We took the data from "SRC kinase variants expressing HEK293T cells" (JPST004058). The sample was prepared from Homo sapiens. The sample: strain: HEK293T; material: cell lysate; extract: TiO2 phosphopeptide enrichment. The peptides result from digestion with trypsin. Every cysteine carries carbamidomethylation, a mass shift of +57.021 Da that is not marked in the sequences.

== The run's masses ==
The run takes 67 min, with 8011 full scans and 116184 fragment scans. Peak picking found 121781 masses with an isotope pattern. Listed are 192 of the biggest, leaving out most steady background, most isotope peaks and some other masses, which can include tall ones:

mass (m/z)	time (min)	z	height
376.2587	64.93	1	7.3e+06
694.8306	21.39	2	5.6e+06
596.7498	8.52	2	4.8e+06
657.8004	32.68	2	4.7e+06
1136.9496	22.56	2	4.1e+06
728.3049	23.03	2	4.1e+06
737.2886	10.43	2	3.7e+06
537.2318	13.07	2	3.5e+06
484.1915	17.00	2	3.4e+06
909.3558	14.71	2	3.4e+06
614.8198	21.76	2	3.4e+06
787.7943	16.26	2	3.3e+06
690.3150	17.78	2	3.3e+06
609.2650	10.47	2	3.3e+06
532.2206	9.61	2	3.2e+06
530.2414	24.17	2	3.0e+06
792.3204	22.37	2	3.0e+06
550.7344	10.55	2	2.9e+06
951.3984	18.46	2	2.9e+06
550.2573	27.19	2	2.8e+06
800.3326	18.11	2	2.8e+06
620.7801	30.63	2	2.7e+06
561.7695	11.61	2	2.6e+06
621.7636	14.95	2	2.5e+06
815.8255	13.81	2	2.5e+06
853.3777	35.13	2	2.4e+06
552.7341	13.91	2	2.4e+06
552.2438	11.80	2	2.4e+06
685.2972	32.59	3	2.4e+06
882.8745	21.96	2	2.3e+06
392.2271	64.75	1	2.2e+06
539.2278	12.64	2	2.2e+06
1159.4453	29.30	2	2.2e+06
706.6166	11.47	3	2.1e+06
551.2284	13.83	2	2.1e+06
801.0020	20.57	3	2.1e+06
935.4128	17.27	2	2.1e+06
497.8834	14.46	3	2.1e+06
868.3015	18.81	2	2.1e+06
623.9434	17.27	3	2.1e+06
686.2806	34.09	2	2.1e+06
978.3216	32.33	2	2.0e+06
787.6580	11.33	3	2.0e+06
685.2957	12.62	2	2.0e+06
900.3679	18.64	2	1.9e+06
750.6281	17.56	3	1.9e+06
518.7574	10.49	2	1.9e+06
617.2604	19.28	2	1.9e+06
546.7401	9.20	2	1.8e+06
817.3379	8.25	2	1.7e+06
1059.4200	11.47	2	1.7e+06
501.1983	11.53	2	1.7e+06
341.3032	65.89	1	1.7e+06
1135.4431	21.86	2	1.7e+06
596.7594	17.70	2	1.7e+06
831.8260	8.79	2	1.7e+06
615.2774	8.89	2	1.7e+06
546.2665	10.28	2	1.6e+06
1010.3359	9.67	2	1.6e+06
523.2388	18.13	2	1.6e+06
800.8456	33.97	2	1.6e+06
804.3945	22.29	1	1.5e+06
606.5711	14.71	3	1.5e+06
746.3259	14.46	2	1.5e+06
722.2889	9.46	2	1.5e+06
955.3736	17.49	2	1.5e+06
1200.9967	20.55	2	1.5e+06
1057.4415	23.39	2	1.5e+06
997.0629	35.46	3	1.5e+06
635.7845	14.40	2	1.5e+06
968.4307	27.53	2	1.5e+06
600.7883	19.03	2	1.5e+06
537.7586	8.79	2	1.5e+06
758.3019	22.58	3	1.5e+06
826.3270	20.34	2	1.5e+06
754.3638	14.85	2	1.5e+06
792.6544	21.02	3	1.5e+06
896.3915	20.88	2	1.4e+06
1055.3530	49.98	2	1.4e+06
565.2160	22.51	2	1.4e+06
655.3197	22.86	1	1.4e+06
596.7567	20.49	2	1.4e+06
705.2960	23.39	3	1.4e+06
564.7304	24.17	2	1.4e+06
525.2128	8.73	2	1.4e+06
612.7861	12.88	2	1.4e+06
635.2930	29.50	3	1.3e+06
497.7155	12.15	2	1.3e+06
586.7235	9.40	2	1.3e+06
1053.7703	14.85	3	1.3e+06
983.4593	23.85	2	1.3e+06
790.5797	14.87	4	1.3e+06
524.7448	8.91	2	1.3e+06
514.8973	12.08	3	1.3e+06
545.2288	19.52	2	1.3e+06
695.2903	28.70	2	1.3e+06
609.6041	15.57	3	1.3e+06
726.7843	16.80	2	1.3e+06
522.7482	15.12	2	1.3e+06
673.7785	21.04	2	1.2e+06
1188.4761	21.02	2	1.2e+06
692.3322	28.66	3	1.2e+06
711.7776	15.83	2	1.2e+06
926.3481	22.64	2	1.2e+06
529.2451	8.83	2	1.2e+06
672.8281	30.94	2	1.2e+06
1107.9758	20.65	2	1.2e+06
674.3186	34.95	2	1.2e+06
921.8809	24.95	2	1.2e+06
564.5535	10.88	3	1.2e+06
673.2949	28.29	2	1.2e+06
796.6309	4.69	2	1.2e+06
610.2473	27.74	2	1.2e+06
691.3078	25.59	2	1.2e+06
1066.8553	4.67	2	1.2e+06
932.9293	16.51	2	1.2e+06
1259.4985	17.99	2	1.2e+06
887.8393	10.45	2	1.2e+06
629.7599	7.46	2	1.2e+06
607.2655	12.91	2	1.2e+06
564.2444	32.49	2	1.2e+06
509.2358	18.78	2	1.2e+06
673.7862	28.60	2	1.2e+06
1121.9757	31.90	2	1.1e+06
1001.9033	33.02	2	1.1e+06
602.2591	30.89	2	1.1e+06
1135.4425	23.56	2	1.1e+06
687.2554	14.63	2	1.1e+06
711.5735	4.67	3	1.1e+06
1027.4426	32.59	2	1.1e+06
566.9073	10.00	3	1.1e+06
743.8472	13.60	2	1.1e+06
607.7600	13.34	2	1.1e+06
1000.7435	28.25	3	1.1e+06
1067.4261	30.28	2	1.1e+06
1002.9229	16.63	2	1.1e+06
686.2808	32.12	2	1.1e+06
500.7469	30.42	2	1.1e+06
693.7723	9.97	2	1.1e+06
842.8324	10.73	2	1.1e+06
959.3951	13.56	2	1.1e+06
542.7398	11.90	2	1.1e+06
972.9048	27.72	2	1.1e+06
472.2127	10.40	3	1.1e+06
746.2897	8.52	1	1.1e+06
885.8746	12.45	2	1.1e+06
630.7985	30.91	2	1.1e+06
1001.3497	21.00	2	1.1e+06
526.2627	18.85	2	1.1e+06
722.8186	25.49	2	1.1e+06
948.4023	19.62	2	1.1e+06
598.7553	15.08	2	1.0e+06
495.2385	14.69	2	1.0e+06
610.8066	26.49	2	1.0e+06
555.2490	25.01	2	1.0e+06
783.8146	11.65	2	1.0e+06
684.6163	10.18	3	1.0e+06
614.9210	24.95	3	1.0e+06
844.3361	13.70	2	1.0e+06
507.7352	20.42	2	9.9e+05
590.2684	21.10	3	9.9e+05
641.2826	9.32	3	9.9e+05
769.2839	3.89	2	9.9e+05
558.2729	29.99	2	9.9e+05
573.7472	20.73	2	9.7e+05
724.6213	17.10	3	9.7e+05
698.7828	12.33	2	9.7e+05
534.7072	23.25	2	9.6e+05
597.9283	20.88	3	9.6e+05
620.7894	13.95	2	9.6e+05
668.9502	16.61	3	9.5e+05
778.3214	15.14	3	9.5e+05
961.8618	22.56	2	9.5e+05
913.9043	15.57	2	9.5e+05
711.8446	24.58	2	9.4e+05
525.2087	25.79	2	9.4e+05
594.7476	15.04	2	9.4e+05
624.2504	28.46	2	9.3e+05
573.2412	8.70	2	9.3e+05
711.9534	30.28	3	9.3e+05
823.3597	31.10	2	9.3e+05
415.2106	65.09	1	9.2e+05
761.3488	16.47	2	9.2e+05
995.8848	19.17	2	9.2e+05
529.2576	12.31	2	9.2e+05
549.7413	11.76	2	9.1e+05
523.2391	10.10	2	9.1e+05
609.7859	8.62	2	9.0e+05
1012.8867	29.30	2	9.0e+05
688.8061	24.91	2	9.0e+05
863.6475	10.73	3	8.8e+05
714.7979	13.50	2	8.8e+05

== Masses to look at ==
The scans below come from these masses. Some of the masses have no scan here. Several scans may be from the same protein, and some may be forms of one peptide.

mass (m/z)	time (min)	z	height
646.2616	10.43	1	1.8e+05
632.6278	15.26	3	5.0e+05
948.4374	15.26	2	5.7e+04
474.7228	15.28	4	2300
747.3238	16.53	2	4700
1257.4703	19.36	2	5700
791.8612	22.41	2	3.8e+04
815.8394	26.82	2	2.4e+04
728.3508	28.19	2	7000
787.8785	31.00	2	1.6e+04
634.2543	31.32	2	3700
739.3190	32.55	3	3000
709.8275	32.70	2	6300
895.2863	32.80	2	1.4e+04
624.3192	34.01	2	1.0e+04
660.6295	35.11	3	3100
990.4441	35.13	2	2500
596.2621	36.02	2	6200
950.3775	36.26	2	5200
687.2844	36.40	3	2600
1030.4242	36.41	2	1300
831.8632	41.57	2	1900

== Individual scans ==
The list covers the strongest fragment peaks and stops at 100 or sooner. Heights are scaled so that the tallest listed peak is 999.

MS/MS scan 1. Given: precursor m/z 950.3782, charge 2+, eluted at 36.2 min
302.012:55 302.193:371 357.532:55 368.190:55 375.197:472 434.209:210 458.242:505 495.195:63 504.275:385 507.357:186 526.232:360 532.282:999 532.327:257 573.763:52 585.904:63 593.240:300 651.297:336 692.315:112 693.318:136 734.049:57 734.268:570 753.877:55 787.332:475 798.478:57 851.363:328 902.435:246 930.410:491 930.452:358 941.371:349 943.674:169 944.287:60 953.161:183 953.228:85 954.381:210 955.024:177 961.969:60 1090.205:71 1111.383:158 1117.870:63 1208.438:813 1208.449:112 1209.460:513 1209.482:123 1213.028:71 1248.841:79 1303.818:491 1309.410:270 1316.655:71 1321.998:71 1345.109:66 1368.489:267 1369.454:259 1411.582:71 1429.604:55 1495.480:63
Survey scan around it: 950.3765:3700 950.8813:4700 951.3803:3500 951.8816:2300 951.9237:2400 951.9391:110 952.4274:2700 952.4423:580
Hits:
* FVEGVCPFCGY[Phospho]EEAR | 0.90
Labelled peaks: {"y3": 375.197, "y8": 1111.383, "y9": 1208.449, "y10": 1368.489, "y11^2": 734.268, "b5": 532.282, "b6": 692.315, "precursor-18^2": 941.371}

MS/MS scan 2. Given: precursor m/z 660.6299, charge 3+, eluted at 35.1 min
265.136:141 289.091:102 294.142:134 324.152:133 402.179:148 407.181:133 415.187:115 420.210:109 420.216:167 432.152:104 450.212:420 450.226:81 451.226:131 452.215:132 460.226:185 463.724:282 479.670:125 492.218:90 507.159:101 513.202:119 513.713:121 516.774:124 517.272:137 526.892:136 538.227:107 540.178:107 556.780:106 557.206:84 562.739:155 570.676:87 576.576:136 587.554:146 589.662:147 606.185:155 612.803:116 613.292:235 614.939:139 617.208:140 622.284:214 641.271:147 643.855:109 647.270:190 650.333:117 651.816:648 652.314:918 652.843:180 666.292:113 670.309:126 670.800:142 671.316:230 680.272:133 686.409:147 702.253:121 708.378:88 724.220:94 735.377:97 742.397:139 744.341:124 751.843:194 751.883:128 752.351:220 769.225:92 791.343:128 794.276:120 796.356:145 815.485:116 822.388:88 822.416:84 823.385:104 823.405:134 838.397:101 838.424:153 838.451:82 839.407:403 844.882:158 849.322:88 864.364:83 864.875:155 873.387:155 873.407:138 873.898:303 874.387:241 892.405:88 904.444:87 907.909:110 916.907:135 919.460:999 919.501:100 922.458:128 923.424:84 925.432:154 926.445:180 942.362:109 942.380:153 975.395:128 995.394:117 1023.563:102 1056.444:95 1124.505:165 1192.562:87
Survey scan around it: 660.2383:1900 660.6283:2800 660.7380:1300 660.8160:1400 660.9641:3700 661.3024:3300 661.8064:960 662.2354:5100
Hits:
* FSGWYDADLSPAGHEEAK | 0.99
Labelled peaks: {"y5": 613.292, "y6": 670.309, "y8": 838.397, "y9": 925.432, "y12^2": 612.803, "y14^2": 751.843, "y15^2": 844.882, "y16^2": 873.387, "y17^2": 916.907, "b5": 641.271, "b8": 942.362, "y6-18": 652.314, "y16-17^2": 864.875, "y17-18^2": 907.909, "y14^2 13C": 752.351}

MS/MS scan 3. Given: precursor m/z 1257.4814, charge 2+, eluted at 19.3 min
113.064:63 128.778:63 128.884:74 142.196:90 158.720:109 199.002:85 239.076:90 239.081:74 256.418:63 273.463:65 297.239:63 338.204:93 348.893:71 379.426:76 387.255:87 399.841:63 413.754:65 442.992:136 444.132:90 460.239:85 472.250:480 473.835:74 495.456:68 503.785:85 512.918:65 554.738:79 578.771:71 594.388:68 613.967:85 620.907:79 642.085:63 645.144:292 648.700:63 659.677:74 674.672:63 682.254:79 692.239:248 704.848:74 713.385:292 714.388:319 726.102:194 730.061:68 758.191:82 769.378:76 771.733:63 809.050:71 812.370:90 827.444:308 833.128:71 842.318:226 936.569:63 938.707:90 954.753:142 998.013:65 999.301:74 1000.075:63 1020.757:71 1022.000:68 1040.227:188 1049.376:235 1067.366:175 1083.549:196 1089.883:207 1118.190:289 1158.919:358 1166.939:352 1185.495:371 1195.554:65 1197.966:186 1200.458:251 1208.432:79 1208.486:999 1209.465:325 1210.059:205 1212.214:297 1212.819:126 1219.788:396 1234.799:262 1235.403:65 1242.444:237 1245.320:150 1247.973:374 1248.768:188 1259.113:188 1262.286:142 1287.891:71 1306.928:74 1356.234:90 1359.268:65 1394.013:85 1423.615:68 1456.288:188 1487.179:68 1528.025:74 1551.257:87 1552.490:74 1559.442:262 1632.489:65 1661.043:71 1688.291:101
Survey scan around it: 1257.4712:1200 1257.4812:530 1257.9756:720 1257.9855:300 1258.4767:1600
Hits:
* KQSQIQNQQGEDSGS[Phospho]DPEDTY[Phospho] | 0.40
* KQSQIQNQQGEDS[Phospho]GSDPEDTY[Phospho] | 0.35
* KQSQIQNQQGEDSGSDPEDT[Phospho]Y[Phospho] | 0.05
* anything else | 0.20
Labelled peaks under the best match: {"y10": 1245.320, "y13": 1559.442, "b4": 472.250, "b6": 713.385, "b9": 1083.549, "precursor-98^2": 1208.486}

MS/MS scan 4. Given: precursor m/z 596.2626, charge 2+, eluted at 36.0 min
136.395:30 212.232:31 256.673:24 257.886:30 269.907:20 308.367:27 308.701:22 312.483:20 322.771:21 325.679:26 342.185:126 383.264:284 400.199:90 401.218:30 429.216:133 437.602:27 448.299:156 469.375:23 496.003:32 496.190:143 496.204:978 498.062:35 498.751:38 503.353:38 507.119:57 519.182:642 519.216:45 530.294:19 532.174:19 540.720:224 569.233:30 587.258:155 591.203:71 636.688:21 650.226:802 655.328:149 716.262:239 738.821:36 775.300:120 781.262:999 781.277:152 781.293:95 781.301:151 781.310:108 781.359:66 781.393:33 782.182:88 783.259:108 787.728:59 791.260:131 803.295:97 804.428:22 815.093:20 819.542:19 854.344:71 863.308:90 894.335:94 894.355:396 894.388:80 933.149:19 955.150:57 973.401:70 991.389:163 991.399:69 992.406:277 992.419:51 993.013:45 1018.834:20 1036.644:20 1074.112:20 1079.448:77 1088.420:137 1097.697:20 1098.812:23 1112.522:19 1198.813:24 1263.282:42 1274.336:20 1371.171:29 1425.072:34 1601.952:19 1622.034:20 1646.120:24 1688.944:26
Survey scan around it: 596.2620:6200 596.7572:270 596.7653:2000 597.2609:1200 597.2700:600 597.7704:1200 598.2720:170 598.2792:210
Hits:
* LSPLMMY[Phospho]EK | 0.99
Labelled peaks: {"y3": 519.182, "y4": 650.226, "y5": 781.262, "y6": 894.355, "y7": 991.399, "y7^2": 496.204, "y7-18": 973.401, "b6-18": 655.328, "precursor-18^2": 587.258, "PLM internal": 342.185, "SPLM internal": 429.216}

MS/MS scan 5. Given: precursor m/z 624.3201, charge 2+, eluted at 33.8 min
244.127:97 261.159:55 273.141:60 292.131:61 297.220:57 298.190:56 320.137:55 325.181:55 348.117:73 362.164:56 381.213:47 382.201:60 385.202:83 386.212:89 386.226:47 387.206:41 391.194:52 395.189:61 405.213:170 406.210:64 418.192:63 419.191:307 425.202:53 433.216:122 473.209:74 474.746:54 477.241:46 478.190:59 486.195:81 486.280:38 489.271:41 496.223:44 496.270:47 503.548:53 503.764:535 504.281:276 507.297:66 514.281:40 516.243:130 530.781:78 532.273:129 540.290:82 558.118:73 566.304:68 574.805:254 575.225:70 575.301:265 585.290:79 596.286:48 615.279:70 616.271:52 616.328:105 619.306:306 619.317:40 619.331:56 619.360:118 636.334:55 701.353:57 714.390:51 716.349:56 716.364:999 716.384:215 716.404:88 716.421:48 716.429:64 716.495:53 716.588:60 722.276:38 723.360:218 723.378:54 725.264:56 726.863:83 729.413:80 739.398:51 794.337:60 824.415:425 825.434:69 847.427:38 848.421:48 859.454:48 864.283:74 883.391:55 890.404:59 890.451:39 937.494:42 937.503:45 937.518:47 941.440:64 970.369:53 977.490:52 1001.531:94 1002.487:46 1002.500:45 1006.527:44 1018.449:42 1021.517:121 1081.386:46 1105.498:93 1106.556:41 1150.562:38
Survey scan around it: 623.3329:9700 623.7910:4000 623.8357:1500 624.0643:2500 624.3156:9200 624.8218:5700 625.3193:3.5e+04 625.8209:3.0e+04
Hits:
* VFDGIPPPYDK | 0.99
Labelled peaks: {"y3": 425.202, "y5": 619.306, "y6": 716.364, "b4": 419.191, "b5": 532.273, "y2-18": 244.127, "a4": 391.194, "a5": 504.281}

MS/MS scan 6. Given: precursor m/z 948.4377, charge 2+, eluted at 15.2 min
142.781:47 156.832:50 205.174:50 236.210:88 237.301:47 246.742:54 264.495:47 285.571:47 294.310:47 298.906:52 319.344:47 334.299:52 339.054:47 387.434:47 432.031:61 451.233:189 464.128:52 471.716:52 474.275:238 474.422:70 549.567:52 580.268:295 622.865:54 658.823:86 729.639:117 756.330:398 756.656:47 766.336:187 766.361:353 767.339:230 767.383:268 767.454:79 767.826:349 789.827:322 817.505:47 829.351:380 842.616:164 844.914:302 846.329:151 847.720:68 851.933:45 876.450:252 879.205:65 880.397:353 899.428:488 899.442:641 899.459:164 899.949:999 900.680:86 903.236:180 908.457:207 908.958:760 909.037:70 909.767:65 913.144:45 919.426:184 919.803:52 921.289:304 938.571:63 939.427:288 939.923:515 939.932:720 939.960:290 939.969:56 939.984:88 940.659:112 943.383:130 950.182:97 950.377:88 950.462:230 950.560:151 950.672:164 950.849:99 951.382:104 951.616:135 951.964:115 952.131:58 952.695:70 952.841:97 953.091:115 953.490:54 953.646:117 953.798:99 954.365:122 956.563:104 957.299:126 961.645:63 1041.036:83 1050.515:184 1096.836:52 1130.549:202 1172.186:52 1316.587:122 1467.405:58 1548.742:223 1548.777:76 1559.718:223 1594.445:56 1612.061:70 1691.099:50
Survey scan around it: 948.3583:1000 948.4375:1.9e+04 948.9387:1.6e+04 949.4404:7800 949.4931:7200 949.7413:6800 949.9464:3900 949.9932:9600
Hits:
* HIAEEADRKY[Phospho]EEVAR | 0.90
Labelled peaks: {"y4": 474.275, "y6": 846.329, "y8": 1130.549, "y10": 1316.587, "b4": 451.233, "b5": 580.268, "b7": 766.336, "b9": 1050.515, "b12-17^2": 767.826, "precursor-98^2": 899.442, "precursor-18^2": 939.427, "precursor-17^2": 939.923, "precursor-98^2 13C": 899.949}

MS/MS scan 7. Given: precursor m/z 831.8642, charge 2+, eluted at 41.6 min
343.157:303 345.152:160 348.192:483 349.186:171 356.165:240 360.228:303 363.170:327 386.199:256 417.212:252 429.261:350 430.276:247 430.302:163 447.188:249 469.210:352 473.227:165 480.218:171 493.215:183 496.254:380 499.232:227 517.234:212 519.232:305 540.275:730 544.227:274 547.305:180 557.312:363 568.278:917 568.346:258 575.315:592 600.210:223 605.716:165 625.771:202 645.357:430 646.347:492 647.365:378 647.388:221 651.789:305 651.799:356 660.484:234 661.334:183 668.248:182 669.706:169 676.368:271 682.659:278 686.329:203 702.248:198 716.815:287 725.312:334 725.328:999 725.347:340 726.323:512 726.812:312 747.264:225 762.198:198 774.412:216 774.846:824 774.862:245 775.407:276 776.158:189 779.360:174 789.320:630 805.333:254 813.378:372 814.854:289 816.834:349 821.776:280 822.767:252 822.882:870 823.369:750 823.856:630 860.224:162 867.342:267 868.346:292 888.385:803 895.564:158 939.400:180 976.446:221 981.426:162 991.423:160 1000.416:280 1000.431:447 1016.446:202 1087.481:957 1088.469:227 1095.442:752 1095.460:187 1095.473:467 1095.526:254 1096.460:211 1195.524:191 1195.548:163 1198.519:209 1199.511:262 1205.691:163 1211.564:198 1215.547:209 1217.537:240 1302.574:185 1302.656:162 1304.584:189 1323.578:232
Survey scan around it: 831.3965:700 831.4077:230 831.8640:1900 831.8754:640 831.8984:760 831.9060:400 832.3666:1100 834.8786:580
Hits:
* NPEQVDLY[Phospho]QFMAK | 0.90
Labelled peaks: {"y3": 349.186, "y4": 496.254, "y6": 867.342, "y8": 1095.460, "y11^2": 726.323, "y12^2": 774.846, "b4": 469.210, "b5": 568.278, "y10-18": 1304.584, "b7-17": 779.360, "a5": 540.275, "y6 13C": 868.346, "y8 13C": 1096.460}

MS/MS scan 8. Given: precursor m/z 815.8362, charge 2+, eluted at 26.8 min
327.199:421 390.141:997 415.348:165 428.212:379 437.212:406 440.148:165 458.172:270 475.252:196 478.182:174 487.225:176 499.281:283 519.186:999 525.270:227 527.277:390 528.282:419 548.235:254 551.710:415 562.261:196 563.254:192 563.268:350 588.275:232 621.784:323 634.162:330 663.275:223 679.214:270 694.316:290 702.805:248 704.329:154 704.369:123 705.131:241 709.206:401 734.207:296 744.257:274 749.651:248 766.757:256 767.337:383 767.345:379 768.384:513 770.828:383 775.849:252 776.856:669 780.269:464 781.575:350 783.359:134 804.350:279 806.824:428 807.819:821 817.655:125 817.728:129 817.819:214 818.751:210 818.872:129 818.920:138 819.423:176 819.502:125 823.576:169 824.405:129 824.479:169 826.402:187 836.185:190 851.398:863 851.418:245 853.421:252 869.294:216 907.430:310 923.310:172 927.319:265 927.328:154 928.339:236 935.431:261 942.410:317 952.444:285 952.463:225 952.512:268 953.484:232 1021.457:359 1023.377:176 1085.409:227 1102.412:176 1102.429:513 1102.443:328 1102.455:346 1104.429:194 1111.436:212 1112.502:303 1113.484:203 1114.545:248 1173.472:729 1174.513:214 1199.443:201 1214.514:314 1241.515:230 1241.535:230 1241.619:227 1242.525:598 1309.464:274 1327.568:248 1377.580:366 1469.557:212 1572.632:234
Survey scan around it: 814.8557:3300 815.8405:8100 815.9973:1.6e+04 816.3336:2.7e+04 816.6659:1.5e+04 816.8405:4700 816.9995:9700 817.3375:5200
Hits:
* RFEEAAFTCEY[Phospho]K | 0.99
Labelled peaks: {"y2": 390.141, "y3": 519.186, "y4": 679.214, "y5": 780.269, "y6": 927.328, "b4": 562.261, "b6": 704.329, "b7": 851.398, "b8": 952.444, "b9": 1112.502, "b10": 1241.535, "y10-18": 1309.464, "b8-17": 935.431, "b9-17^2": 548.235, "precursor-18^2": 806.824}

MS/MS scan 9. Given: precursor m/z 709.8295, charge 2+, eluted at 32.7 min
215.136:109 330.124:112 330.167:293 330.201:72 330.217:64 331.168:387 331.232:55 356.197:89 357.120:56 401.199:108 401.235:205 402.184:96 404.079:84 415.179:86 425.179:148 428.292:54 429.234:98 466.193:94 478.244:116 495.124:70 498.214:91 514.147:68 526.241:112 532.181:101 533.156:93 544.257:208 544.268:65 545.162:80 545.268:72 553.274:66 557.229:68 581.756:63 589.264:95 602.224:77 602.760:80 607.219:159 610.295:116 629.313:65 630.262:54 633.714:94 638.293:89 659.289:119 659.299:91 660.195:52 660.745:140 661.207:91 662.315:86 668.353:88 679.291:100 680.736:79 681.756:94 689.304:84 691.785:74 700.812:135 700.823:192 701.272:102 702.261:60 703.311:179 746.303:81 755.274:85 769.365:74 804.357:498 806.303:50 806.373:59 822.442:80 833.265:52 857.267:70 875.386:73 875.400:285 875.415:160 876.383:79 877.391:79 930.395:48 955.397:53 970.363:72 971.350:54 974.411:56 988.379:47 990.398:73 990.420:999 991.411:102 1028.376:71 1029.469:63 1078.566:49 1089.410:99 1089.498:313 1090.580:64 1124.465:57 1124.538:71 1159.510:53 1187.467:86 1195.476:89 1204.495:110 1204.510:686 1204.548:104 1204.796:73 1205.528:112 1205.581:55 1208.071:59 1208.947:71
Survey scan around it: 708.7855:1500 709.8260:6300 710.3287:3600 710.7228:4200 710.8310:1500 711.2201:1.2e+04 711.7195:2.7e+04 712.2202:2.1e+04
Hits:
* TLDVDATY[Phospho]EIAK | 0.99
Labelled peaks: {"y3": 331.232, "y5": 703.311, "y6": 804.357, "y7": 875.386, "y8": 990.420, "y9": 1089.498, "y10": 1204.510, "y10^2": 602.760, "y11^2": 659.299, "b2": 215.136, "b3": 330.167, "b4": 429.234, "b5": 544.257, "y10-17": 1187.467, "b5-18": 526.241, "precursor-18^2": 700.823, "ATY[Phospho]E internal": 545.162, "y7 13C": 876.383, "y7 13C2": 877.391}

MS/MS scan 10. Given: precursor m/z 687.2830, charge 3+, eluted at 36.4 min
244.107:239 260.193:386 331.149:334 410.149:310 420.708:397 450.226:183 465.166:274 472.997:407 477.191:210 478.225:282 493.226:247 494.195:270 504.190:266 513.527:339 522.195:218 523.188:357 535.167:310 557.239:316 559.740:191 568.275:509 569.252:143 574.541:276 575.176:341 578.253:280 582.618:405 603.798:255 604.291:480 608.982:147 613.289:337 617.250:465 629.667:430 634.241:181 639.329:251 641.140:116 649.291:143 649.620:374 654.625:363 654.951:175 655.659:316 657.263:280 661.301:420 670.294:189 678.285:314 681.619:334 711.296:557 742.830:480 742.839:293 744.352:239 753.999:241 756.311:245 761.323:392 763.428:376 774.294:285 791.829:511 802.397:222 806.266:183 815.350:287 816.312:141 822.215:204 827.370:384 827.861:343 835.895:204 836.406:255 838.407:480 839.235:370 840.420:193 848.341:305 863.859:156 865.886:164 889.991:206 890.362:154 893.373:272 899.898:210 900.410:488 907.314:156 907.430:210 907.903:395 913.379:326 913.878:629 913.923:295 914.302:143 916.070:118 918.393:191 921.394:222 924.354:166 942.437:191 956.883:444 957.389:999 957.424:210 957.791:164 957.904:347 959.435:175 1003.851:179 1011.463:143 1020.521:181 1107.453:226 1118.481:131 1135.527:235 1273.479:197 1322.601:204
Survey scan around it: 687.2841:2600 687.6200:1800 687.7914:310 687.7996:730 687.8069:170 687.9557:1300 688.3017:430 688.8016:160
Relative to scan 2, this peptide measures about 79.96 Da heavier. Recurring here: scan 2's y5 and y8. Moved by the same mass, divided by the ion's charge: that scan's y14^2 to 791.829, y16^2 to 913.379, y17^2 to 956.883.
Hits:
* FSGWYDADLS[Phospho]PAGHEEAK | 0.90
Labelled peaks: {"y5": 613.289, "y8": 838.407, "y10": 1118.481, "y10^2": 559.740, "y11^2": 617.250, "y14^2": 791.829, "y16^2": 913.379, "y17^2": 956.883, "b6": 756.311, "b17^2": 957.389, "y9-98": 907.430, "y9-18^2": 494.195, "y10-98": 1020.521, "y11-98": 1135.527, "y11-98^2": 568.275, "y12-98^2": 603.798, "y13-98^2": 661.301, "y14-98^2": 742.839, "y17-98^2": 907.903, "b8-18": 924.354, "b15-18^2": 848.341, "precursor-98^3": 654.625, "precursor-17^3": 681.619, "GWYD internal": 522.195, "y16^2 13C": 913.878}

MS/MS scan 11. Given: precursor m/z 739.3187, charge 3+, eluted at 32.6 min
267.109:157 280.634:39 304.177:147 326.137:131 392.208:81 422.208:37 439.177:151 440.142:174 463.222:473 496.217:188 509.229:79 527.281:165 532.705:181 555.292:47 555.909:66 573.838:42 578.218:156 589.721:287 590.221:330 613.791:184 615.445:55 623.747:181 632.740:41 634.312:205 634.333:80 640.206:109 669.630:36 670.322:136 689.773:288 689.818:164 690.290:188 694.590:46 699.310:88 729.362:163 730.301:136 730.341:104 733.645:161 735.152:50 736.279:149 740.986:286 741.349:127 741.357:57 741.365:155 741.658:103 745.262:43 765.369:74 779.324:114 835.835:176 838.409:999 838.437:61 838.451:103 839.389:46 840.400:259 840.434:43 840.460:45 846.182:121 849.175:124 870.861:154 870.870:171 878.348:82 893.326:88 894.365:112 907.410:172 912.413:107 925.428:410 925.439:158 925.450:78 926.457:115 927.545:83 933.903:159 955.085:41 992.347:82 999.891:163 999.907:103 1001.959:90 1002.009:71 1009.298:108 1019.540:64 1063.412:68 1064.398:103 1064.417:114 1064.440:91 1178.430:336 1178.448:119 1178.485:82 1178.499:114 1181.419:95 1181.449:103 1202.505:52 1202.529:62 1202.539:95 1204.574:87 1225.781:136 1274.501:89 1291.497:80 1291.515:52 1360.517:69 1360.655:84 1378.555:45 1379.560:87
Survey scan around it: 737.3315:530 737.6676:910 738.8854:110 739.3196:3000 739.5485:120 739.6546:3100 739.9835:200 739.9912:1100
Against scan 2, this peptide measures about 236.07 Da heavier. Recurring here: that scan's y6, y8 and y9. Shifted by that mass: scan 2's b8 to 1178.430 (b9 here).
Hits:
* RFSGWY[Phospho]DADLSPAGHEEAK | 0.99
Labelled peaks: {"y6": 670.322, "y7": 741.357, "y8": 838.409, "y9": 925.439, "y9^2": 463.222, "b2": 304.177, "b5": 634.312, "b6^2": 439.177, "b8": 1063.412, "b9": 1178.430, "b9^2": 589.721, "b10": 1291.515, "b11": 1378.555, "b11^2": 689.773, "b15^2": 870.861, "b17^2": 999.907, "b10-17": 1274.501, "b11-18": 1360.517, "precursor-17^3": 733.645, "b9^2 13C": 590.221}

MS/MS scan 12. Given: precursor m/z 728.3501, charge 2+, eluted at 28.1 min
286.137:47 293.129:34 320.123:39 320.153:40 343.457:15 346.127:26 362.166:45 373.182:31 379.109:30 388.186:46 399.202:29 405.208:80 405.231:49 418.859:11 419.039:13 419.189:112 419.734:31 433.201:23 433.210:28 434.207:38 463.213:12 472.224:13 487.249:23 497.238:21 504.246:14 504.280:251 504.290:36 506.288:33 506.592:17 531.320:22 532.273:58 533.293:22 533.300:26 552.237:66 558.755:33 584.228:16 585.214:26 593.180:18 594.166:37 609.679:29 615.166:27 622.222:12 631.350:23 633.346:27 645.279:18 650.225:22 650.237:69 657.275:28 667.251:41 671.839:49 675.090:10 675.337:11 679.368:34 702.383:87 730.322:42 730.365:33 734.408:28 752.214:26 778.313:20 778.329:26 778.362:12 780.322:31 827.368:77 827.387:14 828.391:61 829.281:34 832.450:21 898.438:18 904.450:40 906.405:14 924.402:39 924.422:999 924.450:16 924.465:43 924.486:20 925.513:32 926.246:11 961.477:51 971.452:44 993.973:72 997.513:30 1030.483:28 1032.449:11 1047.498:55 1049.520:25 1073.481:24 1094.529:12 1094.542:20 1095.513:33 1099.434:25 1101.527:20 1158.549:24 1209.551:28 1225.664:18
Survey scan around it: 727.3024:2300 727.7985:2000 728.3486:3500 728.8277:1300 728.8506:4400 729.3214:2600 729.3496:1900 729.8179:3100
Against scan 5, this peptide measures about 208.06 Da heavier. Shared peaks include scan 5's b4 and b5. Shifted by that mass: scan 5's y5 to 827.368 (y6 here), y6 to 924.422 (y7 here).
Hits:
* VFDGIPPPY[Phospho]DKK | 0.99
Labelled peaks: {"y5": 730.322, "y6": 827.368, "y7": 924.422, "y9": 1094.529, "y10": 1209.551, "b3": 362.166, "b4": 419.189, "b5": 532.273, "y7-18": 906.405, "a5": 504.280, "precursor-98^2": 679.368, "DGI internal": 286.137, "FDG internal": 320.123, "FDGI internal": 433.210, "PPPY[Phospho]D internal": 650.225, "PPPY[Phospho]DK internal": 778.313}

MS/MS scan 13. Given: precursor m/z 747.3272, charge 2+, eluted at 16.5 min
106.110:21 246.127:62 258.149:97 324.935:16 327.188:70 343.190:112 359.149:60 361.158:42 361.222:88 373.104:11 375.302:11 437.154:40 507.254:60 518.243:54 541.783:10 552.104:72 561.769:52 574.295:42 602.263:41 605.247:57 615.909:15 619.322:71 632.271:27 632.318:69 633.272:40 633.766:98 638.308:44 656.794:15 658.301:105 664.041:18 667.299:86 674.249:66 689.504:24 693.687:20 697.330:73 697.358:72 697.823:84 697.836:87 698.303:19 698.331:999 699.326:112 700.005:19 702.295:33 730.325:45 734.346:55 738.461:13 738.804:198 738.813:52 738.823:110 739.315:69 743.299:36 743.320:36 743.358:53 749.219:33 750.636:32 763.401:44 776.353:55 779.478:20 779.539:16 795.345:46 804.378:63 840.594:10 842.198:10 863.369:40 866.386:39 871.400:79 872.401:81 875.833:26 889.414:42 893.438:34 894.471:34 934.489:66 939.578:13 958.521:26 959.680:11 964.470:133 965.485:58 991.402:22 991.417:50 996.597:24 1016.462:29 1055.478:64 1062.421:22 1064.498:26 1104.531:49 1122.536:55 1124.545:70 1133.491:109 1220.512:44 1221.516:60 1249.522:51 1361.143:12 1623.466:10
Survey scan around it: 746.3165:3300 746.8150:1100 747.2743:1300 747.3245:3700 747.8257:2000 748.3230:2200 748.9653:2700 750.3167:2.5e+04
Hits:
* CLSAAEEKYS[Phospho]QK | 0.90
Labelled peaks: {"y7": 991.417, "y9": 1133.491, "y10": 1220.512, "y11^2": 667.299, "b3": 361.158, "b6": 632.271, "b8": 889.414, "y2-17": 258.149, "y4-98": 507.254, "y7-98": 893.438, "y8-98": 964.470, "y10-98": 1122.536, "y10-98^2": 561.769, "y11-18^2": 658.301, "b7-18": 743.299, "b8-18": 871.400, "a2": 246.127, "precursor-98^2": 698.331, "precursor-17^2": 738.804, "b8-18 13C": 872.401, "y10 13C": 1221.516}

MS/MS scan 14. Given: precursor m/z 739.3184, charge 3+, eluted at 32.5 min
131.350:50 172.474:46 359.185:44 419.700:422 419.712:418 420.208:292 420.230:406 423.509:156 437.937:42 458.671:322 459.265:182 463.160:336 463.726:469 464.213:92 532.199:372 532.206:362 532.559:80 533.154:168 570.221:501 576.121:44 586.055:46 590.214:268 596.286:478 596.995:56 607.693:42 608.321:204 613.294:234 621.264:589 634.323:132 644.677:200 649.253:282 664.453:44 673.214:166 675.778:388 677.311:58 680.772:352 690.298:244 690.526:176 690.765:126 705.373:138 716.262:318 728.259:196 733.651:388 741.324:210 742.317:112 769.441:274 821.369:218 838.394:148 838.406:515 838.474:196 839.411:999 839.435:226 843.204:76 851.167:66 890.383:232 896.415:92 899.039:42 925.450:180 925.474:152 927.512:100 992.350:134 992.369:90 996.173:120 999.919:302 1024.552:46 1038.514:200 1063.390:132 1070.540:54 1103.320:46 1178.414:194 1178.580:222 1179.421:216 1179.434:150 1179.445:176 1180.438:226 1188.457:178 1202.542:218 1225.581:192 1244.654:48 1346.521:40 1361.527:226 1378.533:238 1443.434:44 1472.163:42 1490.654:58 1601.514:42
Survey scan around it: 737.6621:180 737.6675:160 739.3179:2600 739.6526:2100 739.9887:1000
Hits: not identified

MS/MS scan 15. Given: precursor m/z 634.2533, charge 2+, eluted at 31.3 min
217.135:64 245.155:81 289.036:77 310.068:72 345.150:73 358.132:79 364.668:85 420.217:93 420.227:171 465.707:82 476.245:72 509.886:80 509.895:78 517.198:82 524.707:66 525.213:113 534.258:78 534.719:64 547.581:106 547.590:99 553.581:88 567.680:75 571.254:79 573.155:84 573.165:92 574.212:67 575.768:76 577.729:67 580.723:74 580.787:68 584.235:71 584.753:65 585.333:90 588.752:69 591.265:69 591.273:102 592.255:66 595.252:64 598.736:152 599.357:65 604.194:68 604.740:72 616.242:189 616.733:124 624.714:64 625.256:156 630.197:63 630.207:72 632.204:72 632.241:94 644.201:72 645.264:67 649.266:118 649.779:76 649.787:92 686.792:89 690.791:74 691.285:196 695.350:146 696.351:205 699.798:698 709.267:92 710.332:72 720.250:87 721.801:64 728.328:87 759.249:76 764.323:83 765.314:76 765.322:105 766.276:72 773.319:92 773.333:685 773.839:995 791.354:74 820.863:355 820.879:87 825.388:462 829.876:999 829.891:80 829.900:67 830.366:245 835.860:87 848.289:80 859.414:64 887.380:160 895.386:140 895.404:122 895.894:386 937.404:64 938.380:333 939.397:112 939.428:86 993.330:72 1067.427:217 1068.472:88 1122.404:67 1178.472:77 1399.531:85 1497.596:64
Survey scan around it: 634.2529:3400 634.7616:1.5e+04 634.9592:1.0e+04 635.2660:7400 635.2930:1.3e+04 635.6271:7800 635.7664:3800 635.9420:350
Hits:
* AEEY[Phospho]FQWSK | 0.90
Labelled peaks: {"y3": 420.227, "y5": 695.350, "y6": 938.380, "y7": 1067.427, "y8^2": 598.736, "b4": 573.155, "b6": 848.289, "y7-18^2": 525.213, "y8-18": 1178.472, "precursor-18^2": 625.256}
Likely co-fragmented peptide: IMLFTNEDNPHGNDSAK, 3+, precursor 634.96. Ions: y6 591.273, y7 728.328, y8 825.388, y9 939.428

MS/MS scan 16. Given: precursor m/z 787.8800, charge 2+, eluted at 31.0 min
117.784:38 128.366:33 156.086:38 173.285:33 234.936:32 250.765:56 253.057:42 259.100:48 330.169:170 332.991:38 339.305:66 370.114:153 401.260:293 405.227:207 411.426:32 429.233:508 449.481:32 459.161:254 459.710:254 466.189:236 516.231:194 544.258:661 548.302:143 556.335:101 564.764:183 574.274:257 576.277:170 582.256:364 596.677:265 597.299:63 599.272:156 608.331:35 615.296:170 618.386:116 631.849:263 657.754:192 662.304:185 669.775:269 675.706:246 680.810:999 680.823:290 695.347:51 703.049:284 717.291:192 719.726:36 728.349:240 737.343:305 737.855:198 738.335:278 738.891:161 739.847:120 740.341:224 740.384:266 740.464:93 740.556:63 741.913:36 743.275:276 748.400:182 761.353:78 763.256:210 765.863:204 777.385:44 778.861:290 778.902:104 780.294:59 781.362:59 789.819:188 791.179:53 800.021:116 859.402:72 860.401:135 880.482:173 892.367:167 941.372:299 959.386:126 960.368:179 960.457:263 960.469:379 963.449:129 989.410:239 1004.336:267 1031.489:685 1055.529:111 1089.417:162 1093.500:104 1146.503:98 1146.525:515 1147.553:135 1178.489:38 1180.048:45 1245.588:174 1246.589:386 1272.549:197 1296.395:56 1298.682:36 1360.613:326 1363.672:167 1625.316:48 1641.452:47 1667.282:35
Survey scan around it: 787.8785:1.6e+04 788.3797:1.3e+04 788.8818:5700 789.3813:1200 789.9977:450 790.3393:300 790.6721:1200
Relative to scan 9, this peptide measures about 156.10 Da heavier. The peaks in common include that scan's b3, b4 and b5. Shifted by that mass: that scan's y5 to 859.402 (y6 here), y6 to 960.457 (y7 here), y7 to 1031.489 (y8 here), y8 to 1146.525 (y9 here), y9 to 1245.588 (y10 here).
Hits:
* TLDVDATY[Phospho]EIAKR | 0.99
Labelled peaks: {"y6": 859.402, "y7": 960.457, "y8": 1031.489, "y9": 1146.525, "y10": 1245.588, "y11": 1360.613, "y11^2": 680.810, "y12^2": 737.343, "b3": 330.169, "b4": 429.233, "b5": 544.258, "b6": 615.296, "b8": 959.386, "b11": 1272.549, "y9-18^2": 564.764, "y12-18^2": 728.349, "b6-18": 597.299, "b8-18": 941.372, "precursor-98^2": 738.891, "precursor-18^2": 778.861}

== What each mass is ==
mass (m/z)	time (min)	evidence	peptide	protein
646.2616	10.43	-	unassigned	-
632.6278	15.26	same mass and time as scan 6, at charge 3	HIAEEADRKY[Phospho]EEVAR	TPM3 (or a close relative)
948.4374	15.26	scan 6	HIAEEADRKY[Phospho]EEVAR	TPM3 (or a close relative)
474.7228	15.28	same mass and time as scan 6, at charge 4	HIAEEADRKY[Phospho]EEVAR	TPM3 (or a close relative)
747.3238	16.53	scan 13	CLSAAEEKYS[Phospho]QK	TPM3 (or a close relative)
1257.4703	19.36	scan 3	KQSQIQNQQGEDSGS[Phospho]DPEDTY[Phospho] (site uncertain)	LIG1
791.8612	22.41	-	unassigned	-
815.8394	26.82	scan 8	RFEEAAFTCEY[Phospho]K	LIG1
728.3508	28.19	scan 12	VFDGIPPPY[Phospho]DKK	RPL13A (or a close relative)
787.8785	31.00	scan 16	TLDVDATY[Phospho]EIAKR	LIG1
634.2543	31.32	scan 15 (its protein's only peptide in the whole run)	AEEY[Phospho]FQWSK	DCLRE1C (rests on one peptide)
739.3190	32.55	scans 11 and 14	RFSGWY[Phospho]DADLSPAGHEEAK	PGAM1
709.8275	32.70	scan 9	TLDVDATY[Phospho]EIAK	LIG1
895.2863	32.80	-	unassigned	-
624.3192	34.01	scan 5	VFDGIPPPYDK	RPL13A (or a close relative)
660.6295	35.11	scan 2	FSGWYDADLSPAGHEEAK	PGAM1
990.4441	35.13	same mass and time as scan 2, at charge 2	FSGWYDADLSPAGHEEAK	PGAM1
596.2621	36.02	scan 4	LSPLMMY[Phospho]EK	SENP5
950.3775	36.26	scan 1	FVEGVCPFCGY[Phospho]EEAR	MARS1
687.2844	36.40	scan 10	FSGWYDADLS[Phospho]PAGHEEAK	PGAM1
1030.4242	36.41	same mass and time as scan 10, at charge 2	FSGWYDADLS[Phospho]PAGHEEAK	PGAM1
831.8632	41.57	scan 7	NPEQVDLY[Phospho]QFMAK	MARS1

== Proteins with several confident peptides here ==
- Scans 1 and 7: 2 peptides of Methionine--tRNA ligase, cytoplasmic (MARS1, P56192). These scans cover residues 400-414 and 542-554 of its 900 residues.
- Scans 2, 10 and 11: 2 peptides of Phosphoglycerate mutase 1 (PGAM1, P18669). These scans cover residues 21-39 of its 254 residues.
- Scans 3, 8, 9 and 16: 4 peptides of DNA ligase 1 (LIG1, P18858). These scans cover residues 557-568, 726-738 and 899-919 of its 919 residues.
- Scans 5 and 12: 2 peptides of Large ribosomal subunit protein uL13 (RPL13A, P40429). These scans cover residues 104-115 of its 203 residues. Each could also come from a close relative.
- Scans 6 and 13: 2 peptides of Isoform 2 of Tropomyosin alpha-3 chain (TPM3, P06753-2). These scans cover residues 117-131 and 170-181 of its 248 residues. Each could also come from a close relative.